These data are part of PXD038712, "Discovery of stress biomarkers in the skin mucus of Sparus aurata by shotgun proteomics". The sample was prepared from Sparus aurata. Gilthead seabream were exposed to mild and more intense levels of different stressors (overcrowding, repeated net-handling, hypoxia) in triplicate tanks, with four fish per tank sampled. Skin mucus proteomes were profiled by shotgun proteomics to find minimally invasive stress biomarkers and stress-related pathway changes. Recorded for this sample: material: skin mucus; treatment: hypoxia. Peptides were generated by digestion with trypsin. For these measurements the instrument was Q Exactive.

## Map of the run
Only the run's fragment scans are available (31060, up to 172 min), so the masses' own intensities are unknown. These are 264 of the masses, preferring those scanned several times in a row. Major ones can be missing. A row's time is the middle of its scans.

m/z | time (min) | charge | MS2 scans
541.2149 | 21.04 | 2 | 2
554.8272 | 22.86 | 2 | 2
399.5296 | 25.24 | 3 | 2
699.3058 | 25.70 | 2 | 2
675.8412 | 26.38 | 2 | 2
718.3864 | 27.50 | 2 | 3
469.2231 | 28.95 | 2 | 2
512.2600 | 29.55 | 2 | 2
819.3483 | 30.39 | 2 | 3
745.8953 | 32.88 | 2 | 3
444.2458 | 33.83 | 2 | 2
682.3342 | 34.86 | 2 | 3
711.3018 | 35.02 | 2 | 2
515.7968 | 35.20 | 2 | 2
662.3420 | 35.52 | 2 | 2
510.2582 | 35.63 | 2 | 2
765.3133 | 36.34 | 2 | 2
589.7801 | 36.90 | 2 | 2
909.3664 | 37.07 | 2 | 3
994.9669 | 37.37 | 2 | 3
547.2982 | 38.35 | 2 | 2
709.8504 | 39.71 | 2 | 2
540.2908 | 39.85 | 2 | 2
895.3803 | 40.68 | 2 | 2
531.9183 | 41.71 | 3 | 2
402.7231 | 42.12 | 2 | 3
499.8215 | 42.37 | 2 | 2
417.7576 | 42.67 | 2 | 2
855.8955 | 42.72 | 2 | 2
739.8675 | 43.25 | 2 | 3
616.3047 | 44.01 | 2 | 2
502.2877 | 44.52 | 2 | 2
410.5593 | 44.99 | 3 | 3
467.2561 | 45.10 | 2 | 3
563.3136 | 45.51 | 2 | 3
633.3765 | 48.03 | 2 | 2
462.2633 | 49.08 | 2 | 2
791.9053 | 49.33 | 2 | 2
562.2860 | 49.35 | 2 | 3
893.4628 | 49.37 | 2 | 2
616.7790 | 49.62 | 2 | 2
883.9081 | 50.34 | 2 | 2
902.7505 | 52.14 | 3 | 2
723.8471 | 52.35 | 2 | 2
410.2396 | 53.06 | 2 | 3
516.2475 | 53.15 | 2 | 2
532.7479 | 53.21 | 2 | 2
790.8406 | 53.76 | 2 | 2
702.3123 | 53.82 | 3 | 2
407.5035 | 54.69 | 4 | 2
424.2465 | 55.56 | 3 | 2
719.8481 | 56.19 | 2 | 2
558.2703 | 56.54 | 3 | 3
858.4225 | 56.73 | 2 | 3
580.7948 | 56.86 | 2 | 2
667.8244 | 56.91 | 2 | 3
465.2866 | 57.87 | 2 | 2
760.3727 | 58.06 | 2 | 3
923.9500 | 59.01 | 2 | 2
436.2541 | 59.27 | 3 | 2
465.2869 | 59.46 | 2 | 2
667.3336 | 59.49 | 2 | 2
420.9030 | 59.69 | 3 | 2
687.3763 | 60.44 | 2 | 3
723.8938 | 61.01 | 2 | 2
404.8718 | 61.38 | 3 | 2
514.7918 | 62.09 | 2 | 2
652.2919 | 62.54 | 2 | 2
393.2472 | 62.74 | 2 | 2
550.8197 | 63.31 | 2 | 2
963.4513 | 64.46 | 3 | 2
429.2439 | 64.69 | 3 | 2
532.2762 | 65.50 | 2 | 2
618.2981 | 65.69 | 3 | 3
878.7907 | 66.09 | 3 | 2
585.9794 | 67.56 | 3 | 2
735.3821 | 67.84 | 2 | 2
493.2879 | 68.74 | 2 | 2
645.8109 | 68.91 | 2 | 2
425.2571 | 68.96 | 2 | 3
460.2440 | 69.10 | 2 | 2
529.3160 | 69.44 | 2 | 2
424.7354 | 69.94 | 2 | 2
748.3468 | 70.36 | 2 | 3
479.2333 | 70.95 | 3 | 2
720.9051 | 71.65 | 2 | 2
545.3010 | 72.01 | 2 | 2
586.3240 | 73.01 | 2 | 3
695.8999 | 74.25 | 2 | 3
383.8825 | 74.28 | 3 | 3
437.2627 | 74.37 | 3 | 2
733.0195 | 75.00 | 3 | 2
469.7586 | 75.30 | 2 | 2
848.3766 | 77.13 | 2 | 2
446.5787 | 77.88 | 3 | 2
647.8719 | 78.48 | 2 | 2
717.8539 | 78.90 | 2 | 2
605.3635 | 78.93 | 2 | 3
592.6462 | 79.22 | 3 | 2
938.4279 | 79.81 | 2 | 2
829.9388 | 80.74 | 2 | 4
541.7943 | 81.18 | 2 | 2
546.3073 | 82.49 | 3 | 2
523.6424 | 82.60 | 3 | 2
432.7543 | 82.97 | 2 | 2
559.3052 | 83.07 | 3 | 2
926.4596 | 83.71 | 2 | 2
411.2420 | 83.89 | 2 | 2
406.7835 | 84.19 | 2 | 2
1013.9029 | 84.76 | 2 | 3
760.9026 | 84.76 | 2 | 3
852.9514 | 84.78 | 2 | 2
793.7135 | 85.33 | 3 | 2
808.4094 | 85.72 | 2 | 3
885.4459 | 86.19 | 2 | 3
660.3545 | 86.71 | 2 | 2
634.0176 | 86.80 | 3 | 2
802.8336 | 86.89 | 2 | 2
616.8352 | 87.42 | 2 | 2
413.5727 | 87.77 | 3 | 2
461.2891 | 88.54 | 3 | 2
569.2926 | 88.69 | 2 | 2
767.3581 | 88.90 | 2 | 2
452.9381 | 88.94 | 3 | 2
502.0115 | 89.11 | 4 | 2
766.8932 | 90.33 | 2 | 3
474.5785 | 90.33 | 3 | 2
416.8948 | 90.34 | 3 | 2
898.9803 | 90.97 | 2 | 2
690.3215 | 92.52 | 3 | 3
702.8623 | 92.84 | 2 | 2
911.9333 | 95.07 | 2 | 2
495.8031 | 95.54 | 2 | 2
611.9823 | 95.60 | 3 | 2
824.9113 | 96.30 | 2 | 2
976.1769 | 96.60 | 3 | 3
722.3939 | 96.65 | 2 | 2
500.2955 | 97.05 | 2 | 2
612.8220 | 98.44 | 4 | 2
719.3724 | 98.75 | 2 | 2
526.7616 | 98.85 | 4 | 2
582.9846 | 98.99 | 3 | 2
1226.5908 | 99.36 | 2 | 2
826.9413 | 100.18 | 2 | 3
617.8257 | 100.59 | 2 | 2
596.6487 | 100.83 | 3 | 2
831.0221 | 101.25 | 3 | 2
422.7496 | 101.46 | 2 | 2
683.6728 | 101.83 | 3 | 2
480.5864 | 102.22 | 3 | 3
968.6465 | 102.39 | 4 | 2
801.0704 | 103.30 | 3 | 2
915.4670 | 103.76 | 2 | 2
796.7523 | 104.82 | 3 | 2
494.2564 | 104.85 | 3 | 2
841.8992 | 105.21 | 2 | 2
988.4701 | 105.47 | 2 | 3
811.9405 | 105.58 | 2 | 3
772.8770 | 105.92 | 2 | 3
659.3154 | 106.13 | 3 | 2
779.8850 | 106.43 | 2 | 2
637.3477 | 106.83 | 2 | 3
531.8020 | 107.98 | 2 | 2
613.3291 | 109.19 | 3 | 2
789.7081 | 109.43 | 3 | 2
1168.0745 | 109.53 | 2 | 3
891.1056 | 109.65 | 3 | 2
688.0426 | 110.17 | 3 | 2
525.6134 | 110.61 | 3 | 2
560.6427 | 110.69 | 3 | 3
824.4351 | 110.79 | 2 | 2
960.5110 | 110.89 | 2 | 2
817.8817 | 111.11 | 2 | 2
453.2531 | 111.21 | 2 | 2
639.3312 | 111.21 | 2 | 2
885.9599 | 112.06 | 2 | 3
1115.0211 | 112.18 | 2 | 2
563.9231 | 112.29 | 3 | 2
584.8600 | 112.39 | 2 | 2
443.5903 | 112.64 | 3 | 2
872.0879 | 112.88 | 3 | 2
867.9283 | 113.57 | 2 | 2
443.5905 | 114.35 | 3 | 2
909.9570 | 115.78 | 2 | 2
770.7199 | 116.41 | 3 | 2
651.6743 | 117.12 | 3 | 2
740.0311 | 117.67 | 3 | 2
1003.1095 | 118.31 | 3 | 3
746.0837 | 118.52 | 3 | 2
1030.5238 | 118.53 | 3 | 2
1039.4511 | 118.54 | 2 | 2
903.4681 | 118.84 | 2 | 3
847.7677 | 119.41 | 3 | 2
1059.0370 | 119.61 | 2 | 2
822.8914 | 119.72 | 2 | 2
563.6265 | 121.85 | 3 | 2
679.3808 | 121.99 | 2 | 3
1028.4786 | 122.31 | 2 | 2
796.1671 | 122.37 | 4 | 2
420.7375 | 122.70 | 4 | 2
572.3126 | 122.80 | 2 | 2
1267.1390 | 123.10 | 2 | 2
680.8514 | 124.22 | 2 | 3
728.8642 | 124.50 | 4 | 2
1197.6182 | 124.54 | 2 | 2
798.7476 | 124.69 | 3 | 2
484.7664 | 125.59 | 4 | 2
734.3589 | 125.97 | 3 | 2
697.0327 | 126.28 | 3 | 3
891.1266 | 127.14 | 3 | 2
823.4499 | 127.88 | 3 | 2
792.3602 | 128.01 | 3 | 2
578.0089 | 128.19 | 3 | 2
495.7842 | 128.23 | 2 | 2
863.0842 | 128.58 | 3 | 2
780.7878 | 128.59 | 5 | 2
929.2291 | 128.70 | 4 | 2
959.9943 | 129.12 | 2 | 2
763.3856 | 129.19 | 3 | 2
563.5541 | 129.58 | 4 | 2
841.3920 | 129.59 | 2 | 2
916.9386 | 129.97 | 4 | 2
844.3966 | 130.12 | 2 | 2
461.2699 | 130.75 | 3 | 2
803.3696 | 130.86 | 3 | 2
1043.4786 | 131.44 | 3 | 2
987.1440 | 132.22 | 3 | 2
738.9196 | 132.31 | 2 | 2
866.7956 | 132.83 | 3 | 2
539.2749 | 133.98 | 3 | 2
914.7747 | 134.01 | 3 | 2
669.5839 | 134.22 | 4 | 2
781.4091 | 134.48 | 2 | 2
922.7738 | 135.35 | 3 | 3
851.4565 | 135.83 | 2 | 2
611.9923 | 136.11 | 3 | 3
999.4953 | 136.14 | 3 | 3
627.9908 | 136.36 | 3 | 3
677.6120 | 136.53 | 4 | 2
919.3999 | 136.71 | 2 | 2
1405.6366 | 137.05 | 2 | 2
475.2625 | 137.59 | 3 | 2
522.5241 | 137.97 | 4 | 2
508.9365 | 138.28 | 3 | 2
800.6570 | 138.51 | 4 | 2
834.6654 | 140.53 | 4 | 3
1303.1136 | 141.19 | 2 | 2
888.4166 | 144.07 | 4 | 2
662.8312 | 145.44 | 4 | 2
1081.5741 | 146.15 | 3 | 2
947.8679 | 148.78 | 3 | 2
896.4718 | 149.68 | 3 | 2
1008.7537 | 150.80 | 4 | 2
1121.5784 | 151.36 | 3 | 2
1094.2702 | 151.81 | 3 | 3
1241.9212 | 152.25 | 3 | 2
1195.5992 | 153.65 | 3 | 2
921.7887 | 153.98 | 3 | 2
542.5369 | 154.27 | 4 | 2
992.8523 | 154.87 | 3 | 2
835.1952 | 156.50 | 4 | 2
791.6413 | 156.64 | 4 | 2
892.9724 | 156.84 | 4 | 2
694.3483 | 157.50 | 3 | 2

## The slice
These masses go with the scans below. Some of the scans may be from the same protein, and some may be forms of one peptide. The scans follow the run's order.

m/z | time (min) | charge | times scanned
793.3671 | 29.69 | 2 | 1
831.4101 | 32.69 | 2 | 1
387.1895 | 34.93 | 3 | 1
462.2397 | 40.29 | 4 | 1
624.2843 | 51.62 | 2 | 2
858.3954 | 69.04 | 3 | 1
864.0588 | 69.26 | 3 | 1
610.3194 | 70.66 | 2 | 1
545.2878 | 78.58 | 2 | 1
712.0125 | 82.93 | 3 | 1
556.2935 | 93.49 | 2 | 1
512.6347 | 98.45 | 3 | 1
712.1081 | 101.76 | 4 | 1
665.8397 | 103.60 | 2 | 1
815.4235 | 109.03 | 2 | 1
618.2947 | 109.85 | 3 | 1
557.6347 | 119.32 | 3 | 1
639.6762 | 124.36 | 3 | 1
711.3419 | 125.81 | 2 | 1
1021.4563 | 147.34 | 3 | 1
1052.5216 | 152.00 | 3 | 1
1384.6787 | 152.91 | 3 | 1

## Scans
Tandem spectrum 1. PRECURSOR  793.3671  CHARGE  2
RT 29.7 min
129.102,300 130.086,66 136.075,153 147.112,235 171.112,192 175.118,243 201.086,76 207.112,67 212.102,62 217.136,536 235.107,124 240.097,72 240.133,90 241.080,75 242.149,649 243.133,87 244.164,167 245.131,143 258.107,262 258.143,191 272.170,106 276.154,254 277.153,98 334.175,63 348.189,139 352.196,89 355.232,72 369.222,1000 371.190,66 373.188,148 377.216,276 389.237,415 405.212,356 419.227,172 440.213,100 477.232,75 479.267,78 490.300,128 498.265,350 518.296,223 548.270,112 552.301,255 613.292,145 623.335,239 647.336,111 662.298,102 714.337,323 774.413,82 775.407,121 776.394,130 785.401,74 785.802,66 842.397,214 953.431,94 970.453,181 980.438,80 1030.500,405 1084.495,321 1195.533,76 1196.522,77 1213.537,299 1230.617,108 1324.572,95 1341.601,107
Interpreted peaks: 175.118: y1, 217.136: a2, 245.131: b2, 272.170: y2, 352.196: y3-17, 369.222: y3, 371.190: int LQE, 373.188: b3, 498.265: y4, 613.292: y5, 662.298: y11-18^2, 714.337: y6, 842.397: y7, 953.431: y8-17, 970.453: y8, 1084.495: y9, 1195.533: y10-18, 1196.522: y10-17, 1213.537: y10, 1324.572: y11-17, 1341.601: y11
Match: MLQENQQTDEPPR (near certain)

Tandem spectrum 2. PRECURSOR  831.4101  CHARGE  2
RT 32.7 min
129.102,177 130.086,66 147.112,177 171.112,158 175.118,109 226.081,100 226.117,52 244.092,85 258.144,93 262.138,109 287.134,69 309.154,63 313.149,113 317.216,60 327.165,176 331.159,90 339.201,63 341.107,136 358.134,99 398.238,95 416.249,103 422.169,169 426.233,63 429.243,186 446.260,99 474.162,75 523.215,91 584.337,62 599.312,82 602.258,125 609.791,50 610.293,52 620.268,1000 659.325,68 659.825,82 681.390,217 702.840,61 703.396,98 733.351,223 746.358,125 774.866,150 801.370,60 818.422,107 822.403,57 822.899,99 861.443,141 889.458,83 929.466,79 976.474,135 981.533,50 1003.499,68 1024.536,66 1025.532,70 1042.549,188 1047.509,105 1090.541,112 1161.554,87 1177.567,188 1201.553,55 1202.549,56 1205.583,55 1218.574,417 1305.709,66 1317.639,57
Interpreted peaks: 129.102: y1-18, 130.086: y1-17, 147.112: y1, 171.112: b2, 258.144: b3, 262.138: y2, 327.165: b4-18, 331.159: int GSSV, 358.134: int GNAD, 422.169: y3, 426.233: b5-18, 474.162: int PTC(+57.02)D, 523.215: y4, 602.258: y5-18, 609.791: y11^2, 610.293: y11^2+i, 620.268: y5, 659.325: y12^2, 659.825: y12^2+i, 702.840: y13^2, 733.351: y6, 746.358: y14^2, 774.866: y15^2, 801.370: b9, 822.403: p-18^2, 822.899: p-17^2, 861.443: y7, 929.466: b10, 976.474: y8, 1024.536: b11-18, 1025.532: b11-18+i, 1042.549: b11, 1047.509: y9, 1161.554: y10, 1201.553: y11-17, 1202.549: y11-17+i, 1218.574: y11, 1317.639: y12
Match: IGSSVGNADKLPTC(+57.02)DK (near certain)

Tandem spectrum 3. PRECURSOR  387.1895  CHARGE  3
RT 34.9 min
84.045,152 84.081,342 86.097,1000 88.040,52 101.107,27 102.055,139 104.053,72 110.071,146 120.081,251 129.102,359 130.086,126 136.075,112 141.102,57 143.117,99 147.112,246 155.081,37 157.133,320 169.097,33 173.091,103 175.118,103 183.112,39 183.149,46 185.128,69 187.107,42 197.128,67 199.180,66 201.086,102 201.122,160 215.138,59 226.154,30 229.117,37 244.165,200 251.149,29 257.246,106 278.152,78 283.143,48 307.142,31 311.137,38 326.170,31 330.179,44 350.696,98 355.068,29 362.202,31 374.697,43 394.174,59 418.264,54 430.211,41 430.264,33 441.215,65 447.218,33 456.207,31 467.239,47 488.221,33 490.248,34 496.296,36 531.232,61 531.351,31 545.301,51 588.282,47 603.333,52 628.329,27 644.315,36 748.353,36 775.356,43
Interpreted peaks: 84.045: Imm-E-18, 84.081: Imm-K-17, 86.097: Imm-L/I, 101.107: Imm-K, 102.055: Imm-E, 104.053: Imm-M, 110.071: Imm-H, 129.102: y1-18, 130.086: y1-17, 147.112: y1, 157.133: a2, 185.128: b2, 307.142: y2, 374.697: b7-18^2, 394.174: y3, 488.221: y8^2, 531.232: y4, 644.315: y5, 775.356: y6
Match: AIAEMLHSC(+57.02)K (very likely)

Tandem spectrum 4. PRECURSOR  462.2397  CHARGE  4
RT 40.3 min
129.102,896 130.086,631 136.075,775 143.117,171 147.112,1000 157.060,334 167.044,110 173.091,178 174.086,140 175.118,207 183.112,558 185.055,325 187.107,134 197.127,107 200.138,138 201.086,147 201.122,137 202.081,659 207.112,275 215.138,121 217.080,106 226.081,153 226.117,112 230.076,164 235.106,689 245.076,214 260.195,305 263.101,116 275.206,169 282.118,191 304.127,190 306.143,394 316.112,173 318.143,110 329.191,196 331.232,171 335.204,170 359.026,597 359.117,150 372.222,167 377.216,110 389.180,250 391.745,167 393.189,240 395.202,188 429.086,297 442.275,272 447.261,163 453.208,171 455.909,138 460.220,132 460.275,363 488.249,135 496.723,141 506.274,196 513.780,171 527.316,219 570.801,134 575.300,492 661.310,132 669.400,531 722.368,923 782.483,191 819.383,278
Interpreted peaks: 129.102: y1-18, 130.086: y1-17, 136.075: Imm-Y, 147.112: y1, 207.112: a2, 235.106: b2, 275.206: y2, 282.118: int GSH, 306.143: b3, 335.204: y6^2, 359.117: int END, 391.745: y7^2, 395.202: int IGSH, 447.261: y8-18^2, 488.249: b5-18, 513.780: y9^2, 570.801: y10^2, 669.400: y6, 782.483: y7
Match: YAAVTAENDEIGSHIKK (near certain)

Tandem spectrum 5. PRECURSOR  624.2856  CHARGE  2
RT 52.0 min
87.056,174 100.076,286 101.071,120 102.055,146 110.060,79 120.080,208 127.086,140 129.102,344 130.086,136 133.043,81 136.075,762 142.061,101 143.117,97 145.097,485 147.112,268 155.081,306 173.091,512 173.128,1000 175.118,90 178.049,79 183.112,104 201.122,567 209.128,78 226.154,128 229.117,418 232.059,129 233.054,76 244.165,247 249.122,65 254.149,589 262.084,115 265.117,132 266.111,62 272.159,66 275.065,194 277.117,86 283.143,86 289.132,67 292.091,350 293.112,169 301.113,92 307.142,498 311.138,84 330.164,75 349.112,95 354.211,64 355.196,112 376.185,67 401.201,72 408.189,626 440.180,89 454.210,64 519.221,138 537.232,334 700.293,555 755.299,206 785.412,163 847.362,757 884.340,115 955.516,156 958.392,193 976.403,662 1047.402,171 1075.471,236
Interpreted peaks: 102.055: Imm-E, 120.080: Imm-F, 129.102: y1-18, 130.086: y1-17, 133.043: Imm-C(cam), 136.075: Imm-Y, 145.097: a2, 147.112: y1, 155.081: b2-18, 173.091: b2, 173.128: int TV-28, 183.112: int TV-18, 201.122: int TV, 229.117: int VE, 244.165: a3, 249.122: int EF-28, 254.149: b3-18, 262.084: int TC(+57.02), 265.117: int YE-28, 272.159: b3, 277.117: int EF, 283.143: int FY-28, 289.132: y2-18, 293.112: int YE, 307.142: y2, 311.138: int FY, 330.164: int TVE, 376.185: int VEF, 401.201: b4, 408.189: y3, 440.180: int EFY, 519.221: y4-18, 537.232: y4, 700.293: y5, 847.362: y6, 958.392: y7-18, 976.403: y7, 1075.471: y8
Match: ATVEFYETC(+57.02)K (near certain)

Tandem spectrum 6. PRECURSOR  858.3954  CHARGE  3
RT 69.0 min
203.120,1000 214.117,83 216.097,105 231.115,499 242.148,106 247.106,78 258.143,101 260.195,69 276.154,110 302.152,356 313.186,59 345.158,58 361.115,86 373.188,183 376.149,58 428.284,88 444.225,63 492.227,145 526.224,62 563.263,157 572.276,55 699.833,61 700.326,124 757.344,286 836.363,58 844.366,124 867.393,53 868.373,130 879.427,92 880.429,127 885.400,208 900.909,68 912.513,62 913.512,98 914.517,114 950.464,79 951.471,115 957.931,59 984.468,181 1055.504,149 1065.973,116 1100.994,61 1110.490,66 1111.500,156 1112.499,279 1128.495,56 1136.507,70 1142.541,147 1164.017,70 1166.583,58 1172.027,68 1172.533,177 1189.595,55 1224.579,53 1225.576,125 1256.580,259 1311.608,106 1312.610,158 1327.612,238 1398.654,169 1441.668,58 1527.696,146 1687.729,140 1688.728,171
Interpreted peaks: 203.120: a2, 214.117: int AAA, 216.097: int TN, 231.115: b2, 242.148: int VAA, 258.143: y2-18, 276.154: y2, 302.152: b3, 313.186: int VAAA, 361.115: int C(+57.02)EA, 373.188: b4, 444.225: b5, 492.227: y4, 563.263: y5, 699.833: y14^2, 700.326: y6, 757.344: y7, 844.366: y16^2, 867.393: y8-18, 868.373: y8-17, 885.400: y8, 900.909: y17^2, 957.931: y18^2, 984.468: y9, 1055.504: y10, 1100.994: y21^2, 1136.507: y22^2, 1142.541: y11, 1172.027: y23^2, 1172.533: y23^2+i, 1256.580: y12, 1327.612: y13, 1398.654: y14, 1527.696: y15, 1687.729: y16, 1688.728: y16+i
Match: MVAAATNNLC(+57.02)EAANSAVQGHASEEK (near certain)

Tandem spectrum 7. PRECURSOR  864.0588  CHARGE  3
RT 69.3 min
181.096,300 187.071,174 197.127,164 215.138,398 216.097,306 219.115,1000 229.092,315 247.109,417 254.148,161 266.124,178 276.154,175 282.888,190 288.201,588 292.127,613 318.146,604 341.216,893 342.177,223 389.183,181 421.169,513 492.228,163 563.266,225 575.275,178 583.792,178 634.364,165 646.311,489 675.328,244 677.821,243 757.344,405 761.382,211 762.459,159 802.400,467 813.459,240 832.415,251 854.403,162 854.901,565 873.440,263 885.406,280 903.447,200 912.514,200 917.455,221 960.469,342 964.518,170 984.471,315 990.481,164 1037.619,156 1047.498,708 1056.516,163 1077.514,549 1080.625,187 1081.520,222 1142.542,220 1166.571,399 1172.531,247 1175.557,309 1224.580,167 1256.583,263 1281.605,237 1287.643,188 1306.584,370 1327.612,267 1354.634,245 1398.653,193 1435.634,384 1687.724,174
Interpreted peaks: 219.115: a2, 247.109: b2, 254.148: b3-64, 266.124: int GHA, 276.154: y2, 318.146: b3, 342.177: int NNL, 389.183: b4, 492.228: y4, 563.266: y5, 757.344: y7, 885.406: y8, 984.471: y9, 1142.542: y11, 1256.583: y12, 1327.612: y13, 1398.653: y14, 1687.724: y16
Match: M(+15.99)VAAATNNLC(+57.02)EAANSAVQGHASEEK via the M+1 peak (toss-up) / M(+15.99)VAAATN(+0.98)NLC(+57.02)EAANSAVQGHASEEK (long shot) / M(+15.99)VAAATNN(+0.98)LC(+57.02)EAANSAVQGHASEEK (long shot)

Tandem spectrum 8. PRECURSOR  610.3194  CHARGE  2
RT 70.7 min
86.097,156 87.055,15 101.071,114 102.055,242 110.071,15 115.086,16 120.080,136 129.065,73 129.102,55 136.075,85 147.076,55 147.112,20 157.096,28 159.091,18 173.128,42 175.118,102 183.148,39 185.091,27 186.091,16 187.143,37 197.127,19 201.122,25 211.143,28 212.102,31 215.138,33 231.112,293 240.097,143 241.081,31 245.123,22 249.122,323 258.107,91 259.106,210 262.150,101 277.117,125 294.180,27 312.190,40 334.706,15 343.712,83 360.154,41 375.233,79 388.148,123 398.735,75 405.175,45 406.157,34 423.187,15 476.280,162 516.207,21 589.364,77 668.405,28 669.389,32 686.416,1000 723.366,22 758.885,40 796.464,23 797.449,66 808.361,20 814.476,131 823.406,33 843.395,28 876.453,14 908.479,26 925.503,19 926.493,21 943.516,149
Interpreted peaks: 86.097: Imm-L/I, 101.071: Imm-Q, 102.055: a1, 120.080: Imm-F, 173.128: int IS-28, 175.118: y1, 183.148: int PL-28, 187.143: int LT-28, 197.127: int LT-18, 201.122: int IS, 211.143: int PL, 215.138: int LT, 240.097: int EQ-18, 245.123: y2-17, 249.122: a2, 258.107: int EQ, 259.106: b2-18, 262.150: y2, 277.117: b2, 294.180: int PLT-18, 312.190: int PLT, 334.706: y6-18^2, 343.712: y6^2, 375.233: y3, 388.148: b3-18, 398.735: y7-18^2, 405.175: int FEQ, 406.157: b3, 476.280: y4, 516.207: b4-18, 589.364: y5, 668.405: y6-18, 669.389: y6-17, 686.416: y6, 796.464: y7-18, 797.449: y7-17, 814.476: y7, 925.503: y8-18, 926.493: y8-17, 943.516: y8
Match: EFEQPLTISR (near certain)

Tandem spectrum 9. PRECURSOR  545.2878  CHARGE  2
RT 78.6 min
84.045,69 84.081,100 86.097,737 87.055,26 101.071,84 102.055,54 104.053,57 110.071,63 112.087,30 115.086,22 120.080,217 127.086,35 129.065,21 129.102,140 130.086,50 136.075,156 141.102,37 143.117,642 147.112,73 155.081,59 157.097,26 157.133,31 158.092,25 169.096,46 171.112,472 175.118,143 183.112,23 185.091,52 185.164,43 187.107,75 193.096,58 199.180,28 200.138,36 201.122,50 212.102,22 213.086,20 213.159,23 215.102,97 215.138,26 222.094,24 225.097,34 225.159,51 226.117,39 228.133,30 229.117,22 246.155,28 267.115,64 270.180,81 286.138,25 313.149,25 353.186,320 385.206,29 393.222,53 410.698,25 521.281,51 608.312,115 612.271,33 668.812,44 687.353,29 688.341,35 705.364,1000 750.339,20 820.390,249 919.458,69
Interpreted peaks: 84.045: Imm-Q-17, 86.097: Imm-L/I, 101.071: Imm-Q, 112.087: Imm-R-17, 120.080: Imm-F, 143.117: a2, 157.097: int PS-28, 158.092: y1-17, 171.112: b2, 175.118: y1, 185.091: int PS, 185.164: int LV-28, 187.107: int VD-28, 213.086: int DP, 213.159: int LV, 215.102: int VD, 246.155: y2, 270.180: b3, 313.149: int PSQ, 353.186: y6^2, 385.206: b4, 393.222: y3, 410.698: y7^2, 521.281: y4, 608.312: y5, 687.353: y6-18, 688.341: y6-17, 705.364: y6, 820.390: y7, 919.458: y8
Match: GLVDPSQFAR (near certain)

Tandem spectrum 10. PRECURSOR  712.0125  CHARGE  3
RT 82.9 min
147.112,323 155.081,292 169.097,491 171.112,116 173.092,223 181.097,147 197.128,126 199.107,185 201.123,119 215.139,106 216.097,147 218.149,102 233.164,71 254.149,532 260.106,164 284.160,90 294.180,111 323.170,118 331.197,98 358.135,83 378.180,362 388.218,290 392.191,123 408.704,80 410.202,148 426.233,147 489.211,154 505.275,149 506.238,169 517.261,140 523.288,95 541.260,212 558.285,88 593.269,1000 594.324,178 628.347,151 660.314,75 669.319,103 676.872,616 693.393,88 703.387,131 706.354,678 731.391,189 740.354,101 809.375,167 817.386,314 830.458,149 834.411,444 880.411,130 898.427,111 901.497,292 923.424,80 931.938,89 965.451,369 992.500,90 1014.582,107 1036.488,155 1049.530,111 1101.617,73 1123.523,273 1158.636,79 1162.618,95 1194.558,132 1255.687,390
Interpreted peaks: 147.112: y1, 155.081: b2-18, 171.112: int PT-28, 173.092: b2, 181.097: int PT-18, 197.128: int VP, 199.107: int PT, 201.123: y2-17, 215.139: int TI, 216.097: int SQ, 218.149: y2, 254.149: b3-18, 260.106: int MQ, 358.135: int NDQ, 378.180: y3, 408.704: y7-18^2, 426.233: int PTIN, 489.211: y4-17, 506.238: y4, 541.260: int PTIND, 593.269: y5, 669.319: int PTINDQ, 706.354: y6, 817.386: y7-17, 834.411: y7, 923.424: y17-17^2, 931.938: y17^2, 965.451: y8, 1036.488: y9, 1123.523: y10, 1194.558: y11
Match: ATVPTINDQASAMQLSQC(+57.02)AK (near certain)

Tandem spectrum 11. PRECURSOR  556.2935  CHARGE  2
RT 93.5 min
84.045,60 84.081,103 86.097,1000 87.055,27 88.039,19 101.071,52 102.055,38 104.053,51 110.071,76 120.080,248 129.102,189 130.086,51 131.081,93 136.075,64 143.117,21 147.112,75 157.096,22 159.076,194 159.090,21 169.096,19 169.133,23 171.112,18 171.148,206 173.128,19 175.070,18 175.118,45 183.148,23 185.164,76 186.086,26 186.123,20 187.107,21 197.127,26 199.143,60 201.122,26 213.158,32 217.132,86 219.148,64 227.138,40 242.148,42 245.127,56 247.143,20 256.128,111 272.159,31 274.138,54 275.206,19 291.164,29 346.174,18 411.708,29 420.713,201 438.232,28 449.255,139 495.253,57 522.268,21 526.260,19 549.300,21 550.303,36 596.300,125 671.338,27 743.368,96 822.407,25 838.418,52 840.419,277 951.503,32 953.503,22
Interpreted peaks: 84.081: Imm-K-17, 86.097: Imm-L/I, 120.080: Imm-F, 129.102: y1-18, 130.086: y1-17, 131.081: a2, 147.112: y1, 159.076: b2, 217.132: int PF-28, 245.127: int PF, 272.159: b3, 274.138: y3-17, 291.164: y3, 346.174: int PFT, 411.708: y8-18^2, 420.713: y8^2, 438.232: y4, 495.253: y5, 596.300: y6, 743.368: y7, 822.407: y8-18, 840.419: y8, 953.503: y9
Match: SALPFTGFGSK (near certain)

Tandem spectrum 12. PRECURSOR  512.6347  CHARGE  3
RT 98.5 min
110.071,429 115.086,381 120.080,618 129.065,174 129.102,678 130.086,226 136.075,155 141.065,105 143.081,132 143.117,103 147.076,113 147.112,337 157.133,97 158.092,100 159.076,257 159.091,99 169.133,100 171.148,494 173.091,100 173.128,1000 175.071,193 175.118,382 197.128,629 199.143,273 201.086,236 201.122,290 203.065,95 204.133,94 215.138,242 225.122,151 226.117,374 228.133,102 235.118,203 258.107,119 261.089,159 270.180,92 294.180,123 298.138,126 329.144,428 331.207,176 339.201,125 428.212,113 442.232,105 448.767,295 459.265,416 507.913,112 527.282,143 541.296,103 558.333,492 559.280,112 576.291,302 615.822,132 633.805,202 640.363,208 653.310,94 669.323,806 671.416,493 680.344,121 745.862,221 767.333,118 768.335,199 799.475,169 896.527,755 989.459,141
Interpreted peaks: 158.092: y1-17, 171.148: a2, 175.118: y1, 199.143: b2, 270.180: b3, 329.144: int AEQ, 331.207: y3, 339.201: int QIP, 428.212: int VAEQ, 448.767: y8^2, 459.265: y4, 527.282: b5, 558.333: y5, 640.363: b6, 671.416: y6, 799.475: y7, 896.527: y8
Match: VVAEQIPQLVQGVR (near certain)

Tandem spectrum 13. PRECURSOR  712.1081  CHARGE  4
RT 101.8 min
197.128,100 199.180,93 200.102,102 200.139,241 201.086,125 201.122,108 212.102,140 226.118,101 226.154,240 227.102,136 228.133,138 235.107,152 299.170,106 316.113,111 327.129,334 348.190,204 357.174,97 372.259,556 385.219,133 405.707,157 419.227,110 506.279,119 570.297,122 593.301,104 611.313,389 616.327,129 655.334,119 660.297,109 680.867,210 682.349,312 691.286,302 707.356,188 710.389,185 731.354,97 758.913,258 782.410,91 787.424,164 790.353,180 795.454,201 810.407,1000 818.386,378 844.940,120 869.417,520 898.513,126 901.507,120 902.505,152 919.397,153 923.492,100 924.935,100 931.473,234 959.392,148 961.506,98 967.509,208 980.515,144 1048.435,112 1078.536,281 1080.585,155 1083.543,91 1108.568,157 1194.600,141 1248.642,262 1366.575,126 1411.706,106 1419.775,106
Interpreted peaks: 197.128: int VP, 200.102: int AQ, 201.086: int EA, 201.122: int LS, 212.102: int PN, 226.118: int QP, 226.154: int PK, 227.102: int PE, 299.170: int QLG, 327.129: int PND, 348.190: int FLS, 357.174: y6-18^2, 372.259: y3, 385.219: b3, 405.707: b7^2, 593.301: b5-18, 611.313: b5, 616.327: y5, 660.297: int PNDYGL, 682.349: b6, 731.354: y6, 782.410: a7, 810.407: b7, 818.386: y7, 869.417: y15^2, 923.492: b8, 924.935: y16-17^2, 931.473: y8, 980.515: b9, 1078.536: y9, 1108.568: b10, 1248.642: y11, 1411.706: y12
Match: ERVPEAQLGQPNDYGLFLSDEDPKK (near certain)

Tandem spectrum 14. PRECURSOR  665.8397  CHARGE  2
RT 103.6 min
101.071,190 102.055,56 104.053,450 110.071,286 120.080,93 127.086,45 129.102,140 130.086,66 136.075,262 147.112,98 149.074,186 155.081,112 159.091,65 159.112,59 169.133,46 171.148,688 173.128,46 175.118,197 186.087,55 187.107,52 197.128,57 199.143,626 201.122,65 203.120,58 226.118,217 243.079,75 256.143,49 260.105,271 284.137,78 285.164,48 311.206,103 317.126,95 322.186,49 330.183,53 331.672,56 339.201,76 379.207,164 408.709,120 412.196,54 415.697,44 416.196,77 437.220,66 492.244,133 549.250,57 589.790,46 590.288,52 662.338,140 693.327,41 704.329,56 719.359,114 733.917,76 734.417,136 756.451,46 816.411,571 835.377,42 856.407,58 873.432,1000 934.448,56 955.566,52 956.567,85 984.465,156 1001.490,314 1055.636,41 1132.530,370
Interpreted peaks: 101.071: Imm-Q, 104.053: Imm-M, 120.080: Imm-F, 127.086: int GP-28, 155.081: int GP, 159.091: Imm-W, 171.148: a2, 175.118: y1, 186.087: int QG, 199.143: b2, 256.143: int PW-28, 260.105: int MQ, 284.137: int PW, 317.126: int MQG, 322.186: y2, 330.183: b3, 379.207: y3, 408.709: y7^2, 416.196: int VMQG, 437.220: y8^2, 662.338: y5, 719.359: y6, 816.411: y7, 856.407: y8-17, 873.432: y8, 934.448: b9-18, 984.465: y9-17, 1001.490: y9, 1132.530: y10
Match: VVMQGPGPWGFR (near certain)

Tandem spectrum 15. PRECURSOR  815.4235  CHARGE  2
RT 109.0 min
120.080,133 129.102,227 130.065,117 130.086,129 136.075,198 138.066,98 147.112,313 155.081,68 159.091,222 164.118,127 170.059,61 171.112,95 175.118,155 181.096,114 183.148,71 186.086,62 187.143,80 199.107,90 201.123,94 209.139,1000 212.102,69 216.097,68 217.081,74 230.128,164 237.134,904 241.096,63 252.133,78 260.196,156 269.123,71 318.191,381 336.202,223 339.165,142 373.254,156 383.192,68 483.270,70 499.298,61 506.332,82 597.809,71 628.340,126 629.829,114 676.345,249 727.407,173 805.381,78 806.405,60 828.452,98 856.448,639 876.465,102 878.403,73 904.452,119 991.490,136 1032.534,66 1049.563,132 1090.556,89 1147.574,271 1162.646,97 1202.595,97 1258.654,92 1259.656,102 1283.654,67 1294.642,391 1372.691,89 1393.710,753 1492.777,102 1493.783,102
Interpreted peaks: none
Match: none found

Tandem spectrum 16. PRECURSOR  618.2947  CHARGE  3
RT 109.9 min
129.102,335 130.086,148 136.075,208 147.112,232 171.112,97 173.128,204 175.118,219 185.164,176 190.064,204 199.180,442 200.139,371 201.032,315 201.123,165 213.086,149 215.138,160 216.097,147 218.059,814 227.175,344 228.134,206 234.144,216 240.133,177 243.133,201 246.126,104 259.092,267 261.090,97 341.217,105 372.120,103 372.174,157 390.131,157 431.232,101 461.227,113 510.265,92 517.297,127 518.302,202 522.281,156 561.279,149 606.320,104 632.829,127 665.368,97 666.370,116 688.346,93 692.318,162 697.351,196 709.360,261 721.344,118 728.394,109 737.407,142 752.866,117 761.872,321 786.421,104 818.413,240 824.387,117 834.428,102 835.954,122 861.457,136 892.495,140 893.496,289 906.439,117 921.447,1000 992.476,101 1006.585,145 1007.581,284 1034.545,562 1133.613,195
Interpreted peaks: 129.102: y1-18, 130.086: y1-17, 147.112: y1, 190.064: a2, 218.059: b2, 234.144: y2, 372.120: int EEM-18, 372.174: int IEE, 390.131: int EEM, 431.232: int MVLS, 606.320: y5, 632.829: y11^2, 688.346: y12-18^2, 697.351: y12^2, 721.344: y6, 752.866: y13-18^2, 761.872: y13^2, 818.413: y14^2, 834.428: y7, 1034.545: y9, 1133.613: y10
Match: GC(+57.02)IEEMVLSIDRSESK (near certain)

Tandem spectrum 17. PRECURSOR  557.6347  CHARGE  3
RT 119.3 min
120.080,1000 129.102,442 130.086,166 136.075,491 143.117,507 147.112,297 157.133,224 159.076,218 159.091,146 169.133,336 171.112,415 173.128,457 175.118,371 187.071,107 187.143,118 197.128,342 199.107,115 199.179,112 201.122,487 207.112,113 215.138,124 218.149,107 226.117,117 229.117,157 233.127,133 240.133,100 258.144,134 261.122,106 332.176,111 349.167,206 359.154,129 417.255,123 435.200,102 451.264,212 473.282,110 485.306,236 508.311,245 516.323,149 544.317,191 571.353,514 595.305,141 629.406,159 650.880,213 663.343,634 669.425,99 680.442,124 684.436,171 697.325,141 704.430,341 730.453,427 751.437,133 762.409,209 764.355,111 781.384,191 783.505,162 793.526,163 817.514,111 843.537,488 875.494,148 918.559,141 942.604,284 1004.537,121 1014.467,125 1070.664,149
Interpreted peaks: 120.080: Imm-F, 136.075: Imm-Y, 169.133: a2, 175.118: y1, 197.128: b2, 332.176: y5^2, 451.264: y3, 663.343: y5, 697.325: int PVFSHE, 762.409: y6, 875.494: y7, 1004.537: y8
Match: VPVFSHEIVPDYLR (near certain)

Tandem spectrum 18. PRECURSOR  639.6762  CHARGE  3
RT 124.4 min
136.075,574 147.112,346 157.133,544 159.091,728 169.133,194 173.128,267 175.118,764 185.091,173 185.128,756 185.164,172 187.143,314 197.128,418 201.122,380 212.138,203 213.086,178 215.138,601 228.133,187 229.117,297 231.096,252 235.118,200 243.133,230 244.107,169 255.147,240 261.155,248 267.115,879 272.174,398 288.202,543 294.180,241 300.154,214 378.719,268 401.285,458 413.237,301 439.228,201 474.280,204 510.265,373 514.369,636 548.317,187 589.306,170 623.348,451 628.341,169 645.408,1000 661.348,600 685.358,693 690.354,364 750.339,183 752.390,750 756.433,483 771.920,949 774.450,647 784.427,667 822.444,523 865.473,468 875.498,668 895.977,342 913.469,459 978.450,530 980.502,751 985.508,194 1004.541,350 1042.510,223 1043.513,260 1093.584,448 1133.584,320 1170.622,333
Interpreted peaks: 175.118: y1, 187.143: a2, 197.128: b2-18, 215.138: b2, 288.202: y2, 378.719: y6-18^2, 401.285: y3, 514.369: y4, 628.341: b5, 645.408: y5, 685.358: b6, 756.433: y6-18, 774.450: y6, 784.427: b7, 875.498: y7, 913.469: b8, 1004.541: y8, 1042.510: b9, 1043.513: b9+i, 1133.584: y9
Match: TLREQGVEETEMLLLR (near certain)

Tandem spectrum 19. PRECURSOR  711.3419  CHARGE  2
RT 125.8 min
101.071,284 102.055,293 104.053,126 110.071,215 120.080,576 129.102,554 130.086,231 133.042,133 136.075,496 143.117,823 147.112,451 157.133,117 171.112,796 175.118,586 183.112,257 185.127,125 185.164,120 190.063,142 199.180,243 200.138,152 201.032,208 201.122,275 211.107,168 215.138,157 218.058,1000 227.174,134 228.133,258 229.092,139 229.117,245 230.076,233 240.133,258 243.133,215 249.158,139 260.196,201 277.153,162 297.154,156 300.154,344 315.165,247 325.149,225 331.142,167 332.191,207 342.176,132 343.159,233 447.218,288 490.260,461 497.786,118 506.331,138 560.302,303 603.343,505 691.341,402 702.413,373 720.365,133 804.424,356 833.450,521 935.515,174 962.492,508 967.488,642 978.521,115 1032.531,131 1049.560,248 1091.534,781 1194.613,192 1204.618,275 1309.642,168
Against scan 16, the neutral mass is about 431.19 Da lighter. Recurring here: that scan's b2. Shifted by that mass: that scan's y9 to 603.343 (y5 here), y10 to 702.413 (y6 here).
Interpreted peaks: 102.055: Imm-E, 104.053: Imm-M, 133.042: Imm-C(cam), 175.118: y1, 190.063: a2, 218.058: b2, 331.142: b3, 490.260: y4, 603.343: y5, 702.413: y6, 833.450: y7, 962.492: y8, 1091.534: y9, 1204.618: y10
Match: GC(+57.02)IEEMVLSIDR (near certain)

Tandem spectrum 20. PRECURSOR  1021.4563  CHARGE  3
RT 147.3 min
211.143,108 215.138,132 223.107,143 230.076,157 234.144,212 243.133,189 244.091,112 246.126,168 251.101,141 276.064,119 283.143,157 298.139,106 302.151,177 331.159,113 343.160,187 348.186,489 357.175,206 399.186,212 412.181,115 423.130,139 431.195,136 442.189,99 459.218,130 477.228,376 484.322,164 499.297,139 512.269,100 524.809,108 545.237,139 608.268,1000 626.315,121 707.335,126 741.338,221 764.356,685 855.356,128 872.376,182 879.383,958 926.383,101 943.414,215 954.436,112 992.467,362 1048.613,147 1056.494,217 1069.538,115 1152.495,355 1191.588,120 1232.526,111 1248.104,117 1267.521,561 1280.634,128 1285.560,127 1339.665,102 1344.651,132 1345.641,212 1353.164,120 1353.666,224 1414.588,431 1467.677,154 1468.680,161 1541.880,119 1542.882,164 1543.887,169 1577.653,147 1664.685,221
Interpreted peaks: 215.138: int LE-28, 223.107: int SY-28, 230.076: int ND, 234.144: y2, 243.133: int LE, 244.091: int EN, 251.101: int SY, 276.064: int DC(+57.02), 302.151: b3, 331.159: y3-17, 343.160: int IND, 348.186: y3, 357.175: int LEN, 399.186: int PTEA, 423.130: int FDC(+57.02), 431.195: b4, 442.189: int ENPT, 459.218: y4-18, 477.228: y4, 512.269: int PTEAI, 545.237: b5, 608.268: y5, 626.315: int PTEAIN, 707.335: y6, 764.356: y7, 855.356: b8-17, 872.376: b8, 879.383: y8, 926.383: b9-17, 943.414: b9, 992.467: y9, 1056.494: b10, 1152.495: y10, 1267.521: y11, 1285.560: b12, 1414.588: y12, 1467.677: b14-18, 1468.680: b14-18+i, 1577.653: y13, 1664.685: y14
Match: GMLENPTEAINDLSYFDC(+57.02)IDGVMENSK (near certain)

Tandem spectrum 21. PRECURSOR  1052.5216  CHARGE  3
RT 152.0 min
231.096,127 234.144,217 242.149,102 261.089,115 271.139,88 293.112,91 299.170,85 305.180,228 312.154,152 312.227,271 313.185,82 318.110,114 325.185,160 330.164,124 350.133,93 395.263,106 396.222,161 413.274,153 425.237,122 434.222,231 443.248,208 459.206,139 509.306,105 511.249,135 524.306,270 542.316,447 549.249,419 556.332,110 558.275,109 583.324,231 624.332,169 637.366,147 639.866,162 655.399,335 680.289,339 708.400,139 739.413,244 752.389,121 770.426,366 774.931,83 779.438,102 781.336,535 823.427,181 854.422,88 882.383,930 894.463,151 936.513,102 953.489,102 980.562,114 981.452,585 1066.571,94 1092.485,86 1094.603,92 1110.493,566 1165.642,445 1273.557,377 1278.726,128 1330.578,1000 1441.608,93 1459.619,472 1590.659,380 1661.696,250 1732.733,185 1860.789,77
Interpreted peaks: none
Match: no confident match

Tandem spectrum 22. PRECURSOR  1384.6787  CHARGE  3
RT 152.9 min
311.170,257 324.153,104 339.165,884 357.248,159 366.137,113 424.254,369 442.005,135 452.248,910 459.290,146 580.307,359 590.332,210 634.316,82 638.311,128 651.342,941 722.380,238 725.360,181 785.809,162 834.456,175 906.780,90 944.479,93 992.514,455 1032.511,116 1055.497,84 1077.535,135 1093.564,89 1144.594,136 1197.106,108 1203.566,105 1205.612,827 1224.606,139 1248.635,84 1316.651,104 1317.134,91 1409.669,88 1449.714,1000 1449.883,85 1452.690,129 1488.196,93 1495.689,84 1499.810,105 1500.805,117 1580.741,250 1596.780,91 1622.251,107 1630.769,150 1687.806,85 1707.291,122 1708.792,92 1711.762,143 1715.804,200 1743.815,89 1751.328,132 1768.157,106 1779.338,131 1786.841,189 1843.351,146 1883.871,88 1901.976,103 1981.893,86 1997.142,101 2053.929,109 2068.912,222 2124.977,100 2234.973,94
Interpreted peaks: 311.170: a3, 339.165: b3, 424.254: a4, 452.248: b4, 459.290: y4, 580.307: b5, 590.332: y5, 634.316: b6-17, 651.342: b6, 722.380: b7, 725.360: y12^2, 834.456: y7, 992.514: b10, 1032.511: b11-17, 1077.535: y9, 1224.606: y10, 1248.635: b13, 1449.714: y12, 1452.690: y26^2, 1488.196: y27^2, 1580.741: y29^2, 1707.291: y32-17^2, 1715.804: y32^2, 1751.328: y33^2, 1786.841: y34^2
Match: (-17.03)-QNLLQAAGNVGQASGELLSHIGETDTDPQFQDMLMQLAK (very likely)

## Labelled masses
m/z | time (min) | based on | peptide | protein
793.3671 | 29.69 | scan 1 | MLQENQQTDEPPR | PDLIM1
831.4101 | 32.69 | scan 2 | IGSSVGNADKLPTC(+57.02)DK | PDLIM1
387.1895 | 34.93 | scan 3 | AIAEMLHSC(+57.02)K | TLN1
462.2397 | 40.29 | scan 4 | YAAVTAENDEIGSHIKK | TLN1
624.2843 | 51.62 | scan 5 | ATVEFYETC(+57.02)K | Saxitoxin and tetrodotoxin-binding protein 1-like (A0A671UWA6)
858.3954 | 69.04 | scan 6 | MVAAATNNLC(+57.02)EAANSAVQGHASEEK | TLN1
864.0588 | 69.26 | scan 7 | M(+15.99)VAAATNNLC(+57.02)EAANSAVQGHASEEK via the M+1 peak (modification uncertain) | TLN1
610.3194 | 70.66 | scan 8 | EFEQPLTISR | PDLIM1
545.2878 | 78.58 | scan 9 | GLVDPSQFAR | TLN1
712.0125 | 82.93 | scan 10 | ATVPTINDQASAMQLSQC(+57.02)AK | TLN1
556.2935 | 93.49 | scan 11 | SALPFTGFGSK | PDLIM1
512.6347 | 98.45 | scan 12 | VVAEQIPQLVQGVR | TLN1
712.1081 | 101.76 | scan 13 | ERVPEAQLGQPNDYGLFLSDEDPKK | TLN1
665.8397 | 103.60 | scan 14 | VVMQGPGPWGFR | PDLIM1
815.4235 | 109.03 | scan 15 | unassigned | -
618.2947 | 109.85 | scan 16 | GC(+57.02)IEEMVLSIDRSESK | PDLIM1
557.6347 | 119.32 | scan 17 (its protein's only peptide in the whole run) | VPVFSHEIVPDYLR | MED8 (rests on one peptide)
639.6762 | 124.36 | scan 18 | TLREQGVEETEMLLLR | TLN1
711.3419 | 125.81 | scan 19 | GC(+57.02)IEEMVLSIDR | PDLIM1
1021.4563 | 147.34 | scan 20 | GMLENPTEAINDLSYFDC(+57.02)IDGVMENSK | TLN1
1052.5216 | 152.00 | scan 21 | unassigned | -
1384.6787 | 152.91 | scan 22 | (-17.03)-QNLLQAAGNVGQASGELLSHIGETDTDPQFQDMLMQLAK | TLN1

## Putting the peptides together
- Scans 1, 2, 8, 11, 14, 16 and 19: 7 peptides of PDZ and LIM domain 1 (elfin) (PDLIM1, A0A671XU00). These scans cover residues 5-16, 22-31, 71-86, 122-132, 195-207 and 240-255 of its 322 residues.
- Scans 3, 4, 6, 7, 9, 10, 12, 13, 18, 20 and 22: 10 peptides of Talin 1 (TLN1, A0A671YKN7). These scans cover residues 34-58, 179-194, 635-673, 957-970, 1005-1024, 1374-1400, 1459-1468, 1873-1889, 2182-2191 and 2370-2394 of its 2514 residues.